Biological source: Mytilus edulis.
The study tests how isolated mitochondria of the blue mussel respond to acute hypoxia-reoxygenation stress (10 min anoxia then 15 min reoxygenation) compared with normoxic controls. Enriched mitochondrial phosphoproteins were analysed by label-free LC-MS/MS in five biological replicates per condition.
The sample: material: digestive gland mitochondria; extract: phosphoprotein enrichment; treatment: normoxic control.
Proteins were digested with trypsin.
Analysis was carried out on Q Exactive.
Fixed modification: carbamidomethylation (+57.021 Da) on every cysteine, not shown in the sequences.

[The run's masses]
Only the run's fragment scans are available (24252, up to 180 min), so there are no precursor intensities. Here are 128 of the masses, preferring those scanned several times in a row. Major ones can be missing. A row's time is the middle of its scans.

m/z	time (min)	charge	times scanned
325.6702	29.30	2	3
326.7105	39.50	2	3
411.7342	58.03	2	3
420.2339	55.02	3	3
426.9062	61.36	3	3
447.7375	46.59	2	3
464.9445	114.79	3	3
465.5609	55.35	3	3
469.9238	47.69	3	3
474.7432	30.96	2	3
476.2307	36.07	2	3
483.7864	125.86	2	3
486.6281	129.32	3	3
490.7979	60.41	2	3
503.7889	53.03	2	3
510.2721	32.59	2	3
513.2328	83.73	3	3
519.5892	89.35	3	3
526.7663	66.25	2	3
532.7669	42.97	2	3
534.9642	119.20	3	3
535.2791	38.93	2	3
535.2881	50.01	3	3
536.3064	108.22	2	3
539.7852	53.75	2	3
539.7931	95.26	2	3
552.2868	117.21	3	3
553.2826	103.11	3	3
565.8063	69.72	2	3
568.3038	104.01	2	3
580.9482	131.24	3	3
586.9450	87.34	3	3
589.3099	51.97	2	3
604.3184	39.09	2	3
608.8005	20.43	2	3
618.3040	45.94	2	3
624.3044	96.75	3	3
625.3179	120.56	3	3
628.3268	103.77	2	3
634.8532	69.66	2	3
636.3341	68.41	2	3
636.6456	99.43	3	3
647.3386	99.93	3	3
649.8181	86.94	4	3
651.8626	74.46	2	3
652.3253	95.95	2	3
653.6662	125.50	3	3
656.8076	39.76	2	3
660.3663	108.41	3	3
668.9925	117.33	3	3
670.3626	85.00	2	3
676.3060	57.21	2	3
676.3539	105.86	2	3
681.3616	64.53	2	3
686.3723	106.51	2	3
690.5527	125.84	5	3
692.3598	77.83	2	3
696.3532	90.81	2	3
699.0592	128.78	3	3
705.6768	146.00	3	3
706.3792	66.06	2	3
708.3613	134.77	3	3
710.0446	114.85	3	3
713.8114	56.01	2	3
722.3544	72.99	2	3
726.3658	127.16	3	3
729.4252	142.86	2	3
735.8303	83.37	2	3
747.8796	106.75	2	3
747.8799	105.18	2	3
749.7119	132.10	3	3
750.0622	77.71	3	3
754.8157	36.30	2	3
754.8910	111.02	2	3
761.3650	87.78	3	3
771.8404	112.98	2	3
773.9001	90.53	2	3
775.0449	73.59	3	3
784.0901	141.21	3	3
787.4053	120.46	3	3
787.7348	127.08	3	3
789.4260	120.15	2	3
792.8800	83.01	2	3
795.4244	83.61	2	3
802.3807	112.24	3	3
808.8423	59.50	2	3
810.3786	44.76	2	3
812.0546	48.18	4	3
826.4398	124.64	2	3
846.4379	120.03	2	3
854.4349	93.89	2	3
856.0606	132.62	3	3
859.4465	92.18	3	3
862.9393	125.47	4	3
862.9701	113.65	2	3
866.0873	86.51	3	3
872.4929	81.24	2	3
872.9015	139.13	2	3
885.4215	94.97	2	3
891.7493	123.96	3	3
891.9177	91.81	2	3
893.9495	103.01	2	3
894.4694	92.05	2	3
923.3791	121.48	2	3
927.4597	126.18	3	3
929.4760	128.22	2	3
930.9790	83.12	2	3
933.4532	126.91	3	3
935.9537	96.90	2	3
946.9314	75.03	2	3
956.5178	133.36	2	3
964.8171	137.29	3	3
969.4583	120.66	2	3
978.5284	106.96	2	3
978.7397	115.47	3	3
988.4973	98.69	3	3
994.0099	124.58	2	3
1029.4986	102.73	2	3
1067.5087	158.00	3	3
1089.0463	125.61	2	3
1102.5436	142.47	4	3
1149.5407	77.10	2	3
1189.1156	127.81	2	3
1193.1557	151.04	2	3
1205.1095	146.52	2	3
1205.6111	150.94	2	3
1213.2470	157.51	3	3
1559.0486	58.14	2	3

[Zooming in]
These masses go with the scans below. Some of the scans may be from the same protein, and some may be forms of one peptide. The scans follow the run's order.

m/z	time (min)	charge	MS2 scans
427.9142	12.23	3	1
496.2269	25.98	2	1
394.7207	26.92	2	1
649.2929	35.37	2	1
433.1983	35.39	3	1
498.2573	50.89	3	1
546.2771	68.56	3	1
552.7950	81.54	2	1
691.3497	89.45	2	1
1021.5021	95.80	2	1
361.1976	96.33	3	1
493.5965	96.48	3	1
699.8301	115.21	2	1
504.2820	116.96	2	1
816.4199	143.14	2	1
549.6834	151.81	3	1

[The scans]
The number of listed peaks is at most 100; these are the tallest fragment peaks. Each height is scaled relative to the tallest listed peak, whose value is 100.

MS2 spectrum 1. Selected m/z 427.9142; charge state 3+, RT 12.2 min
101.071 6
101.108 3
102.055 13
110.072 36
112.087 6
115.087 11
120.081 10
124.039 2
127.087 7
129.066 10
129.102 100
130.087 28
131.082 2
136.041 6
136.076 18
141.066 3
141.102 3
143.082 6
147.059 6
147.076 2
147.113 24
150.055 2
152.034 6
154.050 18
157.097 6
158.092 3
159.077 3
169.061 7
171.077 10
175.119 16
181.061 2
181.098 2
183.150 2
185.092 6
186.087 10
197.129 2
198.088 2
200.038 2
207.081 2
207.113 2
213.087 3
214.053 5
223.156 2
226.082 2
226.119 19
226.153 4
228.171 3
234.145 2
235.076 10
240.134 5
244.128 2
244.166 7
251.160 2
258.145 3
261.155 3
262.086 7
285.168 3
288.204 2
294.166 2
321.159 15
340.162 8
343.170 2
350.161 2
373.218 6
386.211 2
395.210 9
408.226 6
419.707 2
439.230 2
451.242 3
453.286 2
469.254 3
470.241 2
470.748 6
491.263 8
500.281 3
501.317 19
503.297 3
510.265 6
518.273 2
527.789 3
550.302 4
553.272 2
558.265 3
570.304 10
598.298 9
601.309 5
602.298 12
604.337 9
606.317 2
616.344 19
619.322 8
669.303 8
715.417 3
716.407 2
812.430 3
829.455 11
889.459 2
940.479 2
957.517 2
Interpretation: KVPQNVDTRPK
Certainty: 99%
Protein: ascorbate ferrireductase (transmembrane) (MEDL_35615, A0A8S3SLY8)
Peak assignments:
immonium Q 101.071
a1 101.108
immonium R-NH3 112.087
y1-H2O 129.102
y1-NH3 130.087
y1 147.113
b2 228.171
y2 244.166
y4++ 251.160
b4 453.286
y8-NH3++ 470.748
y4 501.317
y9++ 527.789
b5-NH3 550.302
y5 616.344
y6 715.417
y7-NH3 812.430
y7 829.455
y8-NH3 940.479
y8 957.517

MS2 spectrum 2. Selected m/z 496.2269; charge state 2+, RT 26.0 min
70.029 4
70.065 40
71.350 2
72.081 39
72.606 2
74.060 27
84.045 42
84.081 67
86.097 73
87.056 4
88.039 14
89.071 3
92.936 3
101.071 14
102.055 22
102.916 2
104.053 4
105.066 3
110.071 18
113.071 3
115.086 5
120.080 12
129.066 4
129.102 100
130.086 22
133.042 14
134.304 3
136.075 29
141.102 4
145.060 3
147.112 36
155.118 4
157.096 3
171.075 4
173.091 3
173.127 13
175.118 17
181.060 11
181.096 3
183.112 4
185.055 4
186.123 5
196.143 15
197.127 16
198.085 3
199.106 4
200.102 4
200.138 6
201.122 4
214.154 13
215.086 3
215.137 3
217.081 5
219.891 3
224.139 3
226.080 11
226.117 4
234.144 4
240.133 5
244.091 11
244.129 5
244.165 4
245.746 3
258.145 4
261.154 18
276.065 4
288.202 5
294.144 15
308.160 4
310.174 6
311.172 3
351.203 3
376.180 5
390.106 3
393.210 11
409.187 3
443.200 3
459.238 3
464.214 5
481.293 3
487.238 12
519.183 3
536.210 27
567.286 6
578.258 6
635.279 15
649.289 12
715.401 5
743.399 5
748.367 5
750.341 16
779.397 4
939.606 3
Interpretation: ENLVCDNK
Certainty: 99%
Protein: SLC22A4_5 (MEDL_68731, A0A8S3VJY2)
Peak assignments:
immonium V 72.081
immonium E-H2O 84.045
immonium K-NH3 84.081
immonium L/I 86.097
immonium N 87.056
immonium D 88.039
a1 102.055
y1-H2O 129.102
y1-NH3 130.086
immonium C(cam) 133.042
y1 147.112
b2-H2O 226.080
b2 244.091
y2-NH3 244.129
y2 261.154
y3 376.180
internal CDN 390.106
y4-NH3 519.183
y4 536.210
y5 635.279
y6 748.367

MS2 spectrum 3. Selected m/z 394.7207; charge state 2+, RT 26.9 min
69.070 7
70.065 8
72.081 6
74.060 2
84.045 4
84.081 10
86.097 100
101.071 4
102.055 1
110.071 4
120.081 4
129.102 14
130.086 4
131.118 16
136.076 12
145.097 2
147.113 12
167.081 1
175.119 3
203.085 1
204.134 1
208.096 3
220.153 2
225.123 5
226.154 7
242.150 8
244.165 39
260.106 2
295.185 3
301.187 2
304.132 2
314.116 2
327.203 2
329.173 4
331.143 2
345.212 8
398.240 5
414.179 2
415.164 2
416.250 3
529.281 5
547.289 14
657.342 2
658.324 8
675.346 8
Interpretation: IQMATPK
Certainty: 99%
Protein: Transmembrane 9 superfamily member (MEDL_4749, A0A8S3Q065)
Peak assignments:
immonium P 70.065
immonium T 74.060
immonium Q-NH3 84.045
immonium K-NH3 84.081
immonium L/I 86.097
immonium Q 101.071
y1-H2O 129.102
y1-NH3 130.086
y1 147.113
internal MA 203.085
b2-NH3 225.123
y2-H2O 226.154
b2 242.150
y2 244.165
internal QM 260.106
internal MAT 304.132
y3-H2O 327.203
y6-H2O++ 329.173
internal QMA 331.143
y3 345.212
y4-H2O 398.240
y4 416.250
y5-H2O 529.281
y5 547.289
y6-H2O 657.342
y6-NH3 658.324
y6 675.346

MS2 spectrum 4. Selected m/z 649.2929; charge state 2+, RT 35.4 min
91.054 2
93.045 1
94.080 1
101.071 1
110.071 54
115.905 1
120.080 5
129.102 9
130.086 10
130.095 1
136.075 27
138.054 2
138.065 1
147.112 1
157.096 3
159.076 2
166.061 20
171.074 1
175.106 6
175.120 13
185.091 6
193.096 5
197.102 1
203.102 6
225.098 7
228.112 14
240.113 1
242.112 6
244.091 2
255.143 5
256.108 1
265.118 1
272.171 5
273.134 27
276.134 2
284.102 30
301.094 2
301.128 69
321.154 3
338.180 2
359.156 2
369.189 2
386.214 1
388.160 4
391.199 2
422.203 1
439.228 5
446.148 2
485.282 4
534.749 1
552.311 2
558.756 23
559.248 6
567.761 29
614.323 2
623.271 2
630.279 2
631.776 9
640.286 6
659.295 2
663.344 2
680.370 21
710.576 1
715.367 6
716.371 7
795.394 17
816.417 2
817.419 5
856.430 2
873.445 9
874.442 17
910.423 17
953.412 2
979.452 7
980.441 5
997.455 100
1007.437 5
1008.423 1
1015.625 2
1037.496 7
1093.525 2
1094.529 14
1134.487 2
Interpretation: YHSDDQLTYR
Certainty: 99%
Protein: Transmembrane 9 superfamily member (MEDL_4749, A0A8S3Q065)
Peak assignments:
immonium Q 101.071
immonium H 110.071
immonium Y 136.075
y1 175.120
internal HS-CO 197.102
internal HS 225.098
internal DQ 244.091
internal TY 265.118
a2 273.134
b2 301.128
y2-NH3 321.154
y2 338.180
b3 388.160
y3-NH3 422.203
y3 439.228
internal SDDQ 446.148
y4 552.311
y9-H2O++ 558.756
y9-NH3++ 559.248
y9++ 567.761
prec-H2O++ 640.286
y5-NH3 663.344
y5 680.370
y6 795.394
y7 910.423
y8-H2O 979.452
y8 997.455
Probably co-isolated: TTGYGTTEVNPR [z=2] - b2 203.102, y2 272.171, y3 386.214, y4 485.282, y5 614.323, y6 715.367, y7 816.417, y8 873.445, y10 1093.525

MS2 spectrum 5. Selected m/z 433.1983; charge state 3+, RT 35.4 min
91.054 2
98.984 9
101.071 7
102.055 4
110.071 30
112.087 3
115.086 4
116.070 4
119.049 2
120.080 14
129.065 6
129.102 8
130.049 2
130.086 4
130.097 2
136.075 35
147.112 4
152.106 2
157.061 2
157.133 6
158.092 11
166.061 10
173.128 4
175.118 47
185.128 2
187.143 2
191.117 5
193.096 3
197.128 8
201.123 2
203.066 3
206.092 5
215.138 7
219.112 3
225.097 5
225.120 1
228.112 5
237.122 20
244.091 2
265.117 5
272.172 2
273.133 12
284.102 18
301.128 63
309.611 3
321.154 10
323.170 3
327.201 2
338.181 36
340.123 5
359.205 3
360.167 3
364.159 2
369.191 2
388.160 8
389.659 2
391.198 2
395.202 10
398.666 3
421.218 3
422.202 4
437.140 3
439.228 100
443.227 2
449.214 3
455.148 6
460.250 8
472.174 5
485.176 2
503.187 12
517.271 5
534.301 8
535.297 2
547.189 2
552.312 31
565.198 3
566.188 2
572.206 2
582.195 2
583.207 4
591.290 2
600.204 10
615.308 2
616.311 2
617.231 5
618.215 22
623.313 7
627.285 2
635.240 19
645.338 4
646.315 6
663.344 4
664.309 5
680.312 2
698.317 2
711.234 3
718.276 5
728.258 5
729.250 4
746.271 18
Same neutral mass as scan 4, in a different charge state and at about the same time. The peaks in common include scan 4's b2, b3, y1, y2, y3 and y4.
Interpretation: YHSDDQLTYR
Certainty: 99%
Protein: Transmembrane 9 superfamily member (MEDL_4749, A0A8S3Q065)
Peak assignments:
immonium Q 101.071
immonium H 110.071
immonium R-NH3 112.087
immonium Y 136.075
y1-NH3 158.092
y1 175.118
internal LT-CO 187.143
internal LT-H2O 197.128
internal SD 203.066
internal LT 215.138
internal HS 225.097
internal TY-CO 237.122
internal DQ 244.091
internal TY 265.117
a2 273.133
b2 301.128
b5++ 309.611
y2-NH3 321.154
y2 338.181
internal HSD 340.123
a3 360.167
b3 388.160
y3-H2O 421.218
y3-NH3 422.202
y3 439.228
internal HSDD 455.148
b4-H2O 485.176
b4 503.187
y4-H2O 534.301
y4 552.312
b5-H2O 600.204
b5 618.215
y5-NH3 663.344
a6 718.276
b6-H2O 728.258
b6-NH3 729.250
b6 746.271

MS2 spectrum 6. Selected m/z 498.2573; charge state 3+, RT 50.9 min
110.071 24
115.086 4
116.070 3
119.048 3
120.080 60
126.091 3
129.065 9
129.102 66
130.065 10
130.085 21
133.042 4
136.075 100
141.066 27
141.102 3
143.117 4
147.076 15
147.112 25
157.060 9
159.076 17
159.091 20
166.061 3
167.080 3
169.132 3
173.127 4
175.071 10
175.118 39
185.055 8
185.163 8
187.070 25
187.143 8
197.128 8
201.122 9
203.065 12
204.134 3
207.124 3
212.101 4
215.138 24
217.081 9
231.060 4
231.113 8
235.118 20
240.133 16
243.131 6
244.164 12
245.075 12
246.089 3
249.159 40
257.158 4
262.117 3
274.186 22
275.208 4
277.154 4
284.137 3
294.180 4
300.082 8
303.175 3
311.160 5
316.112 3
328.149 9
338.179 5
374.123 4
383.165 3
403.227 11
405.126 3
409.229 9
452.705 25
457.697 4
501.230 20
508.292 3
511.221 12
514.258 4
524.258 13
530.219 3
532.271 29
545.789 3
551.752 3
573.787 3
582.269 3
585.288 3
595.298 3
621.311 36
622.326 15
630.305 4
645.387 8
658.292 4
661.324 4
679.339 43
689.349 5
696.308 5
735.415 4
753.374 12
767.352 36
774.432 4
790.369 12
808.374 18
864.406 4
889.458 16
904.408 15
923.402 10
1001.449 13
Interpretation: LYITPHANQCFK at M+1
Certainty: 90%
Protein: Exocyst complex component 2 (MEDL_49799, A0A8S3U1K5)
Peak assignments:
immonium H 110.071
immonium F 120.080
y1-H2O 129.102
y1-NH3 130.085
immonium C(cam) 133.042
immonium Y 136.075
y1 147.112
a2 249.159
b2 277.154
y2 294.180
y7++ 452.705
y8++ 501.230
y9++ 551.752
y4 582.269
y5 696.308
y6 767.352
y7 904.408
y8 1001.449

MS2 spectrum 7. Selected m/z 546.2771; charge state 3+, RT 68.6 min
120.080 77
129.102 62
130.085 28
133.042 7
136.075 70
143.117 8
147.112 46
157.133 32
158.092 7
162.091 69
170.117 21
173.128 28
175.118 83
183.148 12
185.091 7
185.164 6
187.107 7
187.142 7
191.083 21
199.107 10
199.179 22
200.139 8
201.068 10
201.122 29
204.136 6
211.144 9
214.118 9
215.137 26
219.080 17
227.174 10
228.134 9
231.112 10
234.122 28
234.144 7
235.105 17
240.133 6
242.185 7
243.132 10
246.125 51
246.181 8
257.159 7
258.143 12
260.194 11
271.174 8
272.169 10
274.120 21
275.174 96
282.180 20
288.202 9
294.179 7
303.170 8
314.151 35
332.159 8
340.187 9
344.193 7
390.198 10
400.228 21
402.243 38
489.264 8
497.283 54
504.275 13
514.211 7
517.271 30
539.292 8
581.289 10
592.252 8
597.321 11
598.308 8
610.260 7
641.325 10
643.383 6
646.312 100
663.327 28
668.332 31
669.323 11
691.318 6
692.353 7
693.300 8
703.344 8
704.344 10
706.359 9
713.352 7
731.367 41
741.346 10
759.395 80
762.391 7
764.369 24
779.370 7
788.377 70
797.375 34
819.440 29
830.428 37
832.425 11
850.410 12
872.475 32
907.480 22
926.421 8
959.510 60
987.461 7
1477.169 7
Interpretation: unknown

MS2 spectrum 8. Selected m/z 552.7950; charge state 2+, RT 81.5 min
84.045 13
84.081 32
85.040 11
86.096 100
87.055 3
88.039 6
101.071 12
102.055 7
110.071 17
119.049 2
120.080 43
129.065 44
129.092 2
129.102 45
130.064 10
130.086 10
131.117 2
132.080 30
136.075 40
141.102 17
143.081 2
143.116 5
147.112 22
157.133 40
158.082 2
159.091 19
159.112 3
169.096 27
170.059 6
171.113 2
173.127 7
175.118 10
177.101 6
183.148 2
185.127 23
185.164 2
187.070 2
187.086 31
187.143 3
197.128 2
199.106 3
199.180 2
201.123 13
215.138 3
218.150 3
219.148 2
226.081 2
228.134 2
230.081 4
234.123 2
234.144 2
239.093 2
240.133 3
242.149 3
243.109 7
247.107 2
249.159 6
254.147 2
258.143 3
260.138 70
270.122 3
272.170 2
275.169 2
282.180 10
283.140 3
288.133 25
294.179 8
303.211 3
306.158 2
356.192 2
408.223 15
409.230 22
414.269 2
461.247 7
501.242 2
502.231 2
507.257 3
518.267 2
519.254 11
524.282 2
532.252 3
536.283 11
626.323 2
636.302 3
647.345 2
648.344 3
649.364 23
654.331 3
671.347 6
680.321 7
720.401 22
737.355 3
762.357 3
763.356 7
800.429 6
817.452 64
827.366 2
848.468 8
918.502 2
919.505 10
Interpretation: TWPAIQNFK
Certainty: 98%
Protein: Sulfide:quinone oxidoreductase, mitochondrial (MEDL_8867, A0A8S3QE95)
Peak assignments:
immonium Q-NH3 84.045
immonium K-NH3 84.081
immonium L/I 86.096
immonium N 87.055
immonium Q 101.071
immonium F 120.080
y1-H2O 129.102
y1-NH3 130.086
internal PA-CO 141.102
y1 147.112
internal AI-CO 157.133
immonium W 159.091
internal PA 169.096
internal AI 185.127
internal IQ 242.149
internal QN 243.109
a2 260.138
b2-H2O 270.122
internal PAI 282.180
b2 288.133
y2 294.179
internal IQN 356.192
y3 408.223
y7++ 409.230
y4-H2O 518.267
y4-NH3 519.254
internal PAIQN 524.282
y4 536.283
y5 649.364
internal PAIQNF 671.347
y6 720.401
y7-NH3 800.429
y7 817.452

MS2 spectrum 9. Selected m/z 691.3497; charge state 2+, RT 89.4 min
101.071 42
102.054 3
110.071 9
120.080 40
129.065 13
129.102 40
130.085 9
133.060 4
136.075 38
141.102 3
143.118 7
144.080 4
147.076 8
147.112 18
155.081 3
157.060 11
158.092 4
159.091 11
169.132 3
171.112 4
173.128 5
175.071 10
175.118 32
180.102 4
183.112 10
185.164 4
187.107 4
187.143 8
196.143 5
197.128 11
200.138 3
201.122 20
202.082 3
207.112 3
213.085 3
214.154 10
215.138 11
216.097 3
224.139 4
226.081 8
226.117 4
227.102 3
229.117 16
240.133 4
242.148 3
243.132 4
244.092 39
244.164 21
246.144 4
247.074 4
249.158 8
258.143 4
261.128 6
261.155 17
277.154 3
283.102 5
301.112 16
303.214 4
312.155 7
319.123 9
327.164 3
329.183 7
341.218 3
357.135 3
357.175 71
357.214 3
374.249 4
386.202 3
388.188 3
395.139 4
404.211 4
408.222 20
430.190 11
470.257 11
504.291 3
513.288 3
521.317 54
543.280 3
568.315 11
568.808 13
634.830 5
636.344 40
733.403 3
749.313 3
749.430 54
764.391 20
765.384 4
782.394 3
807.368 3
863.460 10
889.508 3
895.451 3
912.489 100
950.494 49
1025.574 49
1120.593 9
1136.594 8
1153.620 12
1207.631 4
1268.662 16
Interpretation: SSSGISVNELFNK
Certainty: 99%
Protein: Oxysterol-binding protein (MEDL_19702, A0A8S3R7N6)
Peak assignments:
immonium E 102.054
immonium F 120.080
y1-H2O 129.102
y1-NH3 130.085
a2 147.076
y1 147.112
b2-H2O 157.060
b2 175.071
internal SGI-H2O 240.133
b3-H2O 244.092
internal SGI 258.143
y2 261.155
b4-H2O 301.112
b4 319.123
internal GISV 357.214
y3 408.222
internal SVNE 430.190
y6 764.391
y7 863.460
y8 950.494
y10 1120.593
y11 1207.631
Probably co-isolated: IDQLYLDFAKR [z=2] - y1 175.118, b2 229.117, y2 303.214, b3 357.175, y3 374.249, b4 470.257, y4 521.317, y5 636.344, y6 749.430, y7 912.489, y8 1025.574, y10 1268.662

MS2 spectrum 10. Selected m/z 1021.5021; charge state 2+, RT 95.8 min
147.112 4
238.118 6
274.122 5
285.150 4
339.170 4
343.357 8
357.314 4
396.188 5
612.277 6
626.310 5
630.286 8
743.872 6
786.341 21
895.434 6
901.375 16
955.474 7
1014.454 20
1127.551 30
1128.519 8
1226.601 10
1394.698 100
Interpretation: SFGPTGTPAVIIDCGTGYTK
Certainty: 90%
Protein: THBS2S (MEDL_64425, A0A8S3VH63)
Peak assignments:
y1 147.112
b3-H2O 274.122
y6 626.310
b7-H2O 630.286
y7 786.341
y18-H2O++ 895.434
y8 901.375
y9 1014.454
y10 1127.551
y11 1226.601
y13 1394.698

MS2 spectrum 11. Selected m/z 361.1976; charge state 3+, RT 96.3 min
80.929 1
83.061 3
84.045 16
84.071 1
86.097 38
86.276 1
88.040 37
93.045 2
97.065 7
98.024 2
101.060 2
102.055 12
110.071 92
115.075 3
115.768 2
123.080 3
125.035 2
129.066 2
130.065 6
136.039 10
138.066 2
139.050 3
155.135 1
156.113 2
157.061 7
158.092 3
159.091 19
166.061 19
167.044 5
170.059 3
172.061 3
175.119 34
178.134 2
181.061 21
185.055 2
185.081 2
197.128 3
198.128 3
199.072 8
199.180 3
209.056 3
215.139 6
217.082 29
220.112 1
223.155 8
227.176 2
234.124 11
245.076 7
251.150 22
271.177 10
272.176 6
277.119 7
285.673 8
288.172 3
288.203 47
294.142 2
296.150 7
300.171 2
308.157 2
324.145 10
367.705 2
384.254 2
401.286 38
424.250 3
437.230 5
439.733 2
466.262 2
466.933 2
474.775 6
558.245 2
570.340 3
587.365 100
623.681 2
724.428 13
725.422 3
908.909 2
Interpretation: DEIHWLLR
Certainty: 99%
Protein: NCKAP1 (MEDL_45277, A0A8S3TV25)
Peak assignments:
immonium E-H2O 84.045
immonium L/I 86.097
a1 88.040
immonium E 102.055
immonium H 110.071
y1-NH3 158.092
immonium W 159.091
y1 175.119
internal LL-CO 199.180
a2 217.082
internal IH-CO 223.155
internal LL 227.176
b2 245.076
internal IH 251.150
y2-NH3 271.177
internal WL-CO 272.176
y4-NH3++ 285.673
y2 288.203
internal HW-CO 296.150
internal WL 300.171
internal HW 324.145
y3 401.286
internal IHW 437.230
y7-H2O++ 474.775
y4-NH3 570.340
y4 587.365
y5 724.428

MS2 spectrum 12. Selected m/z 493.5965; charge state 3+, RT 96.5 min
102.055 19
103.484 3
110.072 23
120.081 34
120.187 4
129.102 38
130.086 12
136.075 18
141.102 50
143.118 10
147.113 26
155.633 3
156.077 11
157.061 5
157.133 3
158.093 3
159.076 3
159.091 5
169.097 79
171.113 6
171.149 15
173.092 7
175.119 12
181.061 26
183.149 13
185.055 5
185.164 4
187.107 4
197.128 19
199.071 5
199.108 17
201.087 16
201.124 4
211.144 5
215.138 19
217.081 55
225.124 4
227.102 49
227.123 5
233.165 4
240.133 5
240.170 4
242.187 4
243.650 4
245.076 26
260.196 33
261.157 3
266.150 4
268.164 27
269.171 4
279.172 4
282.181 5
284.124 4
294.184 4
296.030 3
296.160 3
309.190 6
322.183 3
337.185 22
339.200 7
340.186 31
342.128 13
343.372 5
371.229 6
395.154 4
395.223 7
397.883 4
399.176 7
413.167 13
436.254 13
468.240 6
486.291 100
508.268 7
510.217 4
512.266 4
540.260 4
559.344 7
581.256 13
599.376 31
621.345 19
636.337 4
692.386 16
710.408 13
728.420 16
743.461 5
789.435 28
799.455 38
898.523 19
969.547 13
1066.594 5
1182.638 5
Interpretation: DEPAPAVAELPEIK
Certainty: 99%
Protein: RP-S5e (MEDL_35216, A0A8S3STG6)
Peak assignments:
immonium E 102.055
y1-H2O 129.102
y1-NH3 130.086
y1 147.113
a2 217.081
internal APA 240.133
y2-H2O 242.187
y4++ 243.650
b2 245.076
y2 260.196
internal PAP 266.150
internal PAV 268.164
internal PAPA 337.185
internal APAV 339.200
internal ELP 340.186
b3 342.128
y3-H2O 371.229
b4-H2O 395.154
b4 413.167
internal PAPAV 436.254
y4 486.291
b5 510.217
b6 581.256
y5 599.376
y6-H2O 710.408
y6 728.420
y7 799.455
y8 898.523

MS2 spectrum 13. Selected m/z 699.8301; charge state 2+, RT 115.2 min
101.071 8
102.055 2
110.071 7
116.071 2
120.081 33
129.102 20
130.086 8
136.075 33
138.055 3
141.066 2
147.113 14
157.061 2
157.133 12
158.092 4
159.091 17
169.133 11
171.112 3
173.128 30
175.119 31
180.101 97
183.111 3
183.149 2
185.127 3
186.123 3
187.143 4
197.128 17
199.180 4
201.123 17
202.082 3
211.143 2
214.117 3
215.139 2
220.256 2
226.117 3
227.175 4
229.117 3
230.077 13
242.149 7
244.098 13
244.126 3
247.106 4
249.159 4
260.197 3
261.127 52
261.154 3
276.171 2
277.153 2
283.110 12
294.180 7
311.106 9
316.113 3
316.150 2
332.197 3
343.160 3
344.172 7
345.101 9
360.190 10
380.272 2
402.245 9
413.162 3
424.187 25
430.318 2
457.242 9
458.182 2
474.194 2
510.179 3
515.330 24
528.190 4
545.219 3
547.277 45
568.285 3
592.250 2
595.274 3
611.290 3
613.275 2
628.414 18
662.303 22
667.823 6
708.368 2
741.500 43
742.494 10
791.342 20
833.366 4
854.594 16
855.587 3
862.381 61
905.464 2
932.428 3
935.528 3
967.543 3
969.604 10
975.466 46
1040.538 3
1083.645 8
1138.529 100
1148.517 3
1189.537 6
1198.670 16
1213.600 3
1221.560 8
Interpretation: IM(ox)YLAEDWWR
Certainty: 99%
Protein: Sulfide:quinone oxidoreductase, mitochondrial (MEDL_8867, A0A8S3QE95)
Peak assignments:
immonium E 102.055
immonium Y 136.075
internal LA-CO 157.133
y1-NH3 158.092
immonium W 159.091
y1 175.119
internal LA 185.127
b2-CH4SO 197.128
internal YL-CO 249.159
b2 261.127
internal YL 277.153
internal M(ox)Y-CO 283.110
internal M(ox)Y 311.106
internal AED 316.113
y2-NH3 344.172
b3-CH4SO 360.190
b3 424.187
y3 547.277
y4 662.303
y5 791.342
y6 862.381
y7 975.466
y8 1138.529
y9-CH4SO 1221.560

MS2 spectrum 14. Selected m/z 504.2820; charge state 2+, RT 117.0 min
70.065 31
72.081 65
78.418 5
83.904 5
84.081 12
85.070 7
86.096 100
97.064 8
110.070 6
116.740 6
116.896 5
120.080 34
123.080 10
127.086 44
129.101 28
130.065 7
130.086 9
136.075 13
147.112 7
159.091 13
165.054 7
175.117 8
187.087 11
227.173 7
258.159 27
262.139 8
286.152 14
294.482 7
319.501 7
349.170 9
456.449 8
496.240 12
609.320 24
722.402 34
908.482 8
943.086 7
Interpretation: VWLLFSDK
Certainty: 99%
Protein: SLC22A4_5 (MEDL_68731, A0A8S3VJY2)
Peak assignments:
immonium V 72.081
immonium K-NH3 84.081
immonium L/I 86.096
immonium F 120.080
y1-H2O 129.101
y1-NH3 130.086
y1 147.112
immonium W 159.091
internal LL 227.173
a2 258.159
y2 262.139
b2 286.152
y3 349.170
y4 496.240
y5 609.320
y6 722.402
y7 908.482

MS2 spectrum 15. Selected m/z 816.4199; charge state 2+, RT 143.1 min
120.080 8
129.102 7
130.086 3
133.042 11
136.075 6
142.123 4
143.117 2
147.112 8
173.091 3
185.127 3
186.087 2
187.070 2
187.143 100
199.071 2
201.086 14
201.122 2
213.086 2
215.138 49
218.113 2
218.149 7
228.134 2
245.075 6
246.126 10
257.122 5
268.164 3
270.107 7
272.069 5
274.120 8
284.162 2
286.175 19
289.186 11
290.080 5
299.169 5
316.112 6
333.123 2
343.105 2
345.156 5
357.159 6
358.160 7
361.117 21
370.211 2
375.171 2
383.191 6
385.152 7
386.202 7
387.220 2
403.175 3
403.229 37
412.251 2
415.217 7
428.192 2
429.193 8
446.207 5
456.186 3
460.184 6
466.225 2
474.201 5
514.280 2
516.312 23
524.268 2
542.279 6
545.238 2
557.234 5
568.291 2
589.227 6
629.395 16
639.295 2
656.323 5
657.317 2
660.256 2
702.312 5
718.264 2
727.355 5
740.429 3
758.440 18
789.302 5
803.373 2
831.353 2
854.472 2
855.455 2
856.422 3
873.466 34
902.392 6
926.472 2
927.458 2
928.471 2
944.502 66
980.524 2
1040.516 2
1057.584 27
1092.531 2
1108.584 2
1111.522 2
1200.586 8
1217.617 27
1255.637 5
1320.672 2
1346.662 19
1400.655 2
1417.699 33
Interpretation: TIAECLADELINAAK
Certainty: 99%
Protein: RP-S5e (MEDL_35216, A0A8S3STG6)
Peak assignments:
y1-H2O 129.102
y1-NH3 130.086
immonium C(cam) 133.042
y1 147.112
internal AE-CO 173.091
internal IA 185.127
internal NA 186.087
internal AD 187.070
a2 187.143
internal AE 201.086
y2-NH3 201.122
b2 215.138
y2 218.149
internal IN 228.134
internal DE 245.075
internal CL-CO 246.126
internal NAA 257.122
b3-H2O 268.164
internal EC-H2O 272.069
internal CL 274.120
b3 286.175
y3 289.186
internal EC 290.080
internal INA 299.169
internal ADE 316.112
internal AEC-H2O 343.105
internal CLA 345.156
internal DEL 358.160
internal AEC 361.117
y4-NH3 386.202
a4 387.220
y4 403.229
internal LINA 412.251
b4 415.217
internal LADE 429.193
internal CLAD 460.184
internal IAEC 474.201
y5 516.312
b5-H2O 557.234
y6 629.395
y7-H2O 740.429
y7 758.440
y8-H2O 855.455
y8 873.466
y9 944.502
y10 1057.584
y11-NH3 1200.586
y11 1217.617
y12 1346.662
y13-NH3 1400.655
y13 1417.699

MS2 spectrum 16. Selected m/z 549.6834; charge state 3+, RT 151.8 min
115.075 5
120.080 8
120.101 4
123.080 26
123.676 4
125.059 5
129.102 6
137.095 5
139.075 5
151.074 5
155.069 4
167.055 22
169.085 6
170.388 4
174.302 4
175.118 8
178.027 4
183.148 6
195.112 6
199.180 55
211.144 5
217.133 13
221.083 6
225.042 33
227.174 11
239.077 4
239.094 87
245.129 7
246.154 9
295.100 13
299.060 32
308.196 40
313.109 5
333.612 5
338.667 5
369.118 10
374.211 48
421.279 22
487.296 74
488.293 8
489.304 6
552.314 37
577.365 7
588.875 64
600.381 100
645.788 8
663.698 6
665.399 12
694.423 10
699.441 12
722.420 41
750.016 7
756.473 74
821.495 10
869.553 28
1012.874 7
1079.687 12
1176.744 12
Interpretation: LIPFPPLLGVILQAR
Certainty: 99%
Protein: Uncharacterized protein (MEDL_68361, A0A8S3VGG7)
Peak assignments:
immonium F 120.080
y1 175.118
internal IP-CO 183.148
internal PP 195.112
a2 199.180
internal IP 211.144
internal PF-CO 217.133
b2 227.174
internal PF 245.129
y2 246.154
internal PPL 308.196
y3 374.211
internal PPLL 421.279
y4 487.296
internal PFPPL 552.314
internal PPLLGV 577.365
y11++ 588.875
y5 600.381
b6 665.399
y6 699.441
y7 756.473
y8 869.553
y10 1079.687
y11 1176.744

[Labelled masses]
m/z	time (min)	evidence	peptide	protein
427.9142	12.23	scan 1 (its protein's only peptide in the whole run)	KVPQNVDTRPK	ascorbate ferrireductase (transmembrane) (A0A8S3SLY8) (rests on one peptide)
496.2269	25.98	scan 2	ENLVCDNK	SLC22A4_5 (A0A8S3VJY2)
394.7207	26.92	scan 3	IQMATPK	Transmembrane 9 superfamily member (A0A8S3Q065)
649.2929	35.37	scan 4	YHSDDQLTYR	Transmembrane 9 superfamily member (A0A8S3Q065)
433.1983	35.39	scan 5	YHSDDQLTYR	Transmembrane 9 superfamily member (A0A8S3Q065)
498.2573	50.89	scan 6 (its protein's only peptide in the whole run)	LYITPHANQCFK at M+1	Exocyst complex component 2 (A0A8S3U1K5) (rests on one peptide)
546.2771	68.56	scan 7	not assigned	-
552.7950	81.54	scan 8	TWPAIQNFK	Sulfide:quinone oxidoreductase, mitochondrial (A0A8S3QE95)
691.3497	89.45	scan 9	SSSGISVNELFNK	Oxysterol-binding protein (A0A8S3R7N6)
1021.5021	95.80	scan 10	SFGPTGTPAVIIDCGTGYTK	THBS2S (A0A8S3VH63)
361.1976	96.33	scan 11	DEIHWLLR	NCKAP1 (A0A8S3TV25)
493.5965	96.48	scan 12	DEPAPAVAELPEIK	RP-S5e (A0A8S3STG6)
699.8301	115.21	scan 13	IM(ox)YLAEDWWR	Sulfide:quinone oxidoreductase, mitochondrial (A0A8S3QE95)
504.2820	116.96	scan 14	VWLLFSDK	SLC22A4_5 (A0A8S3VJY2)
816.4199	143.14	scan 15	TIAECLADELINAAK	RP-S5e (A0A8S3STG6)
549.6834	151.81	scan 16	LIPFPPLLGVILQAR	Uncharacterized protein (A0A8S3VGG7)

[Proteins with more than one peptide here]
- Scans 2 and 14: 2 peptides of SLC22A4_5 (MEDL_68731, A0A8S3VJY2). These scans cover residues 132-139 and 325-332 of its 513 residues.
- Scans 3, 4 and 5: 2 peptides of Transmembrane 9 superfamily member (MEDL_4749, A0A8S3Q065). These scans cover residues 99-105 and 183-192 of its 202 residues.
- Scans 8 and 13: 2 peptides of Sulfide:quinone oxidoreductase, mitochondrial (MEDL_8867, A0A8S3QE95). These scans cover residues 121-129 and 151-160 of its 552 residues.
- Scans 12 and 15: 2 peptides of RP-S5e (MEDL_35216, A0A8S3STG6). These scans cover residues 6-19 and 169-183 of its 205 residues.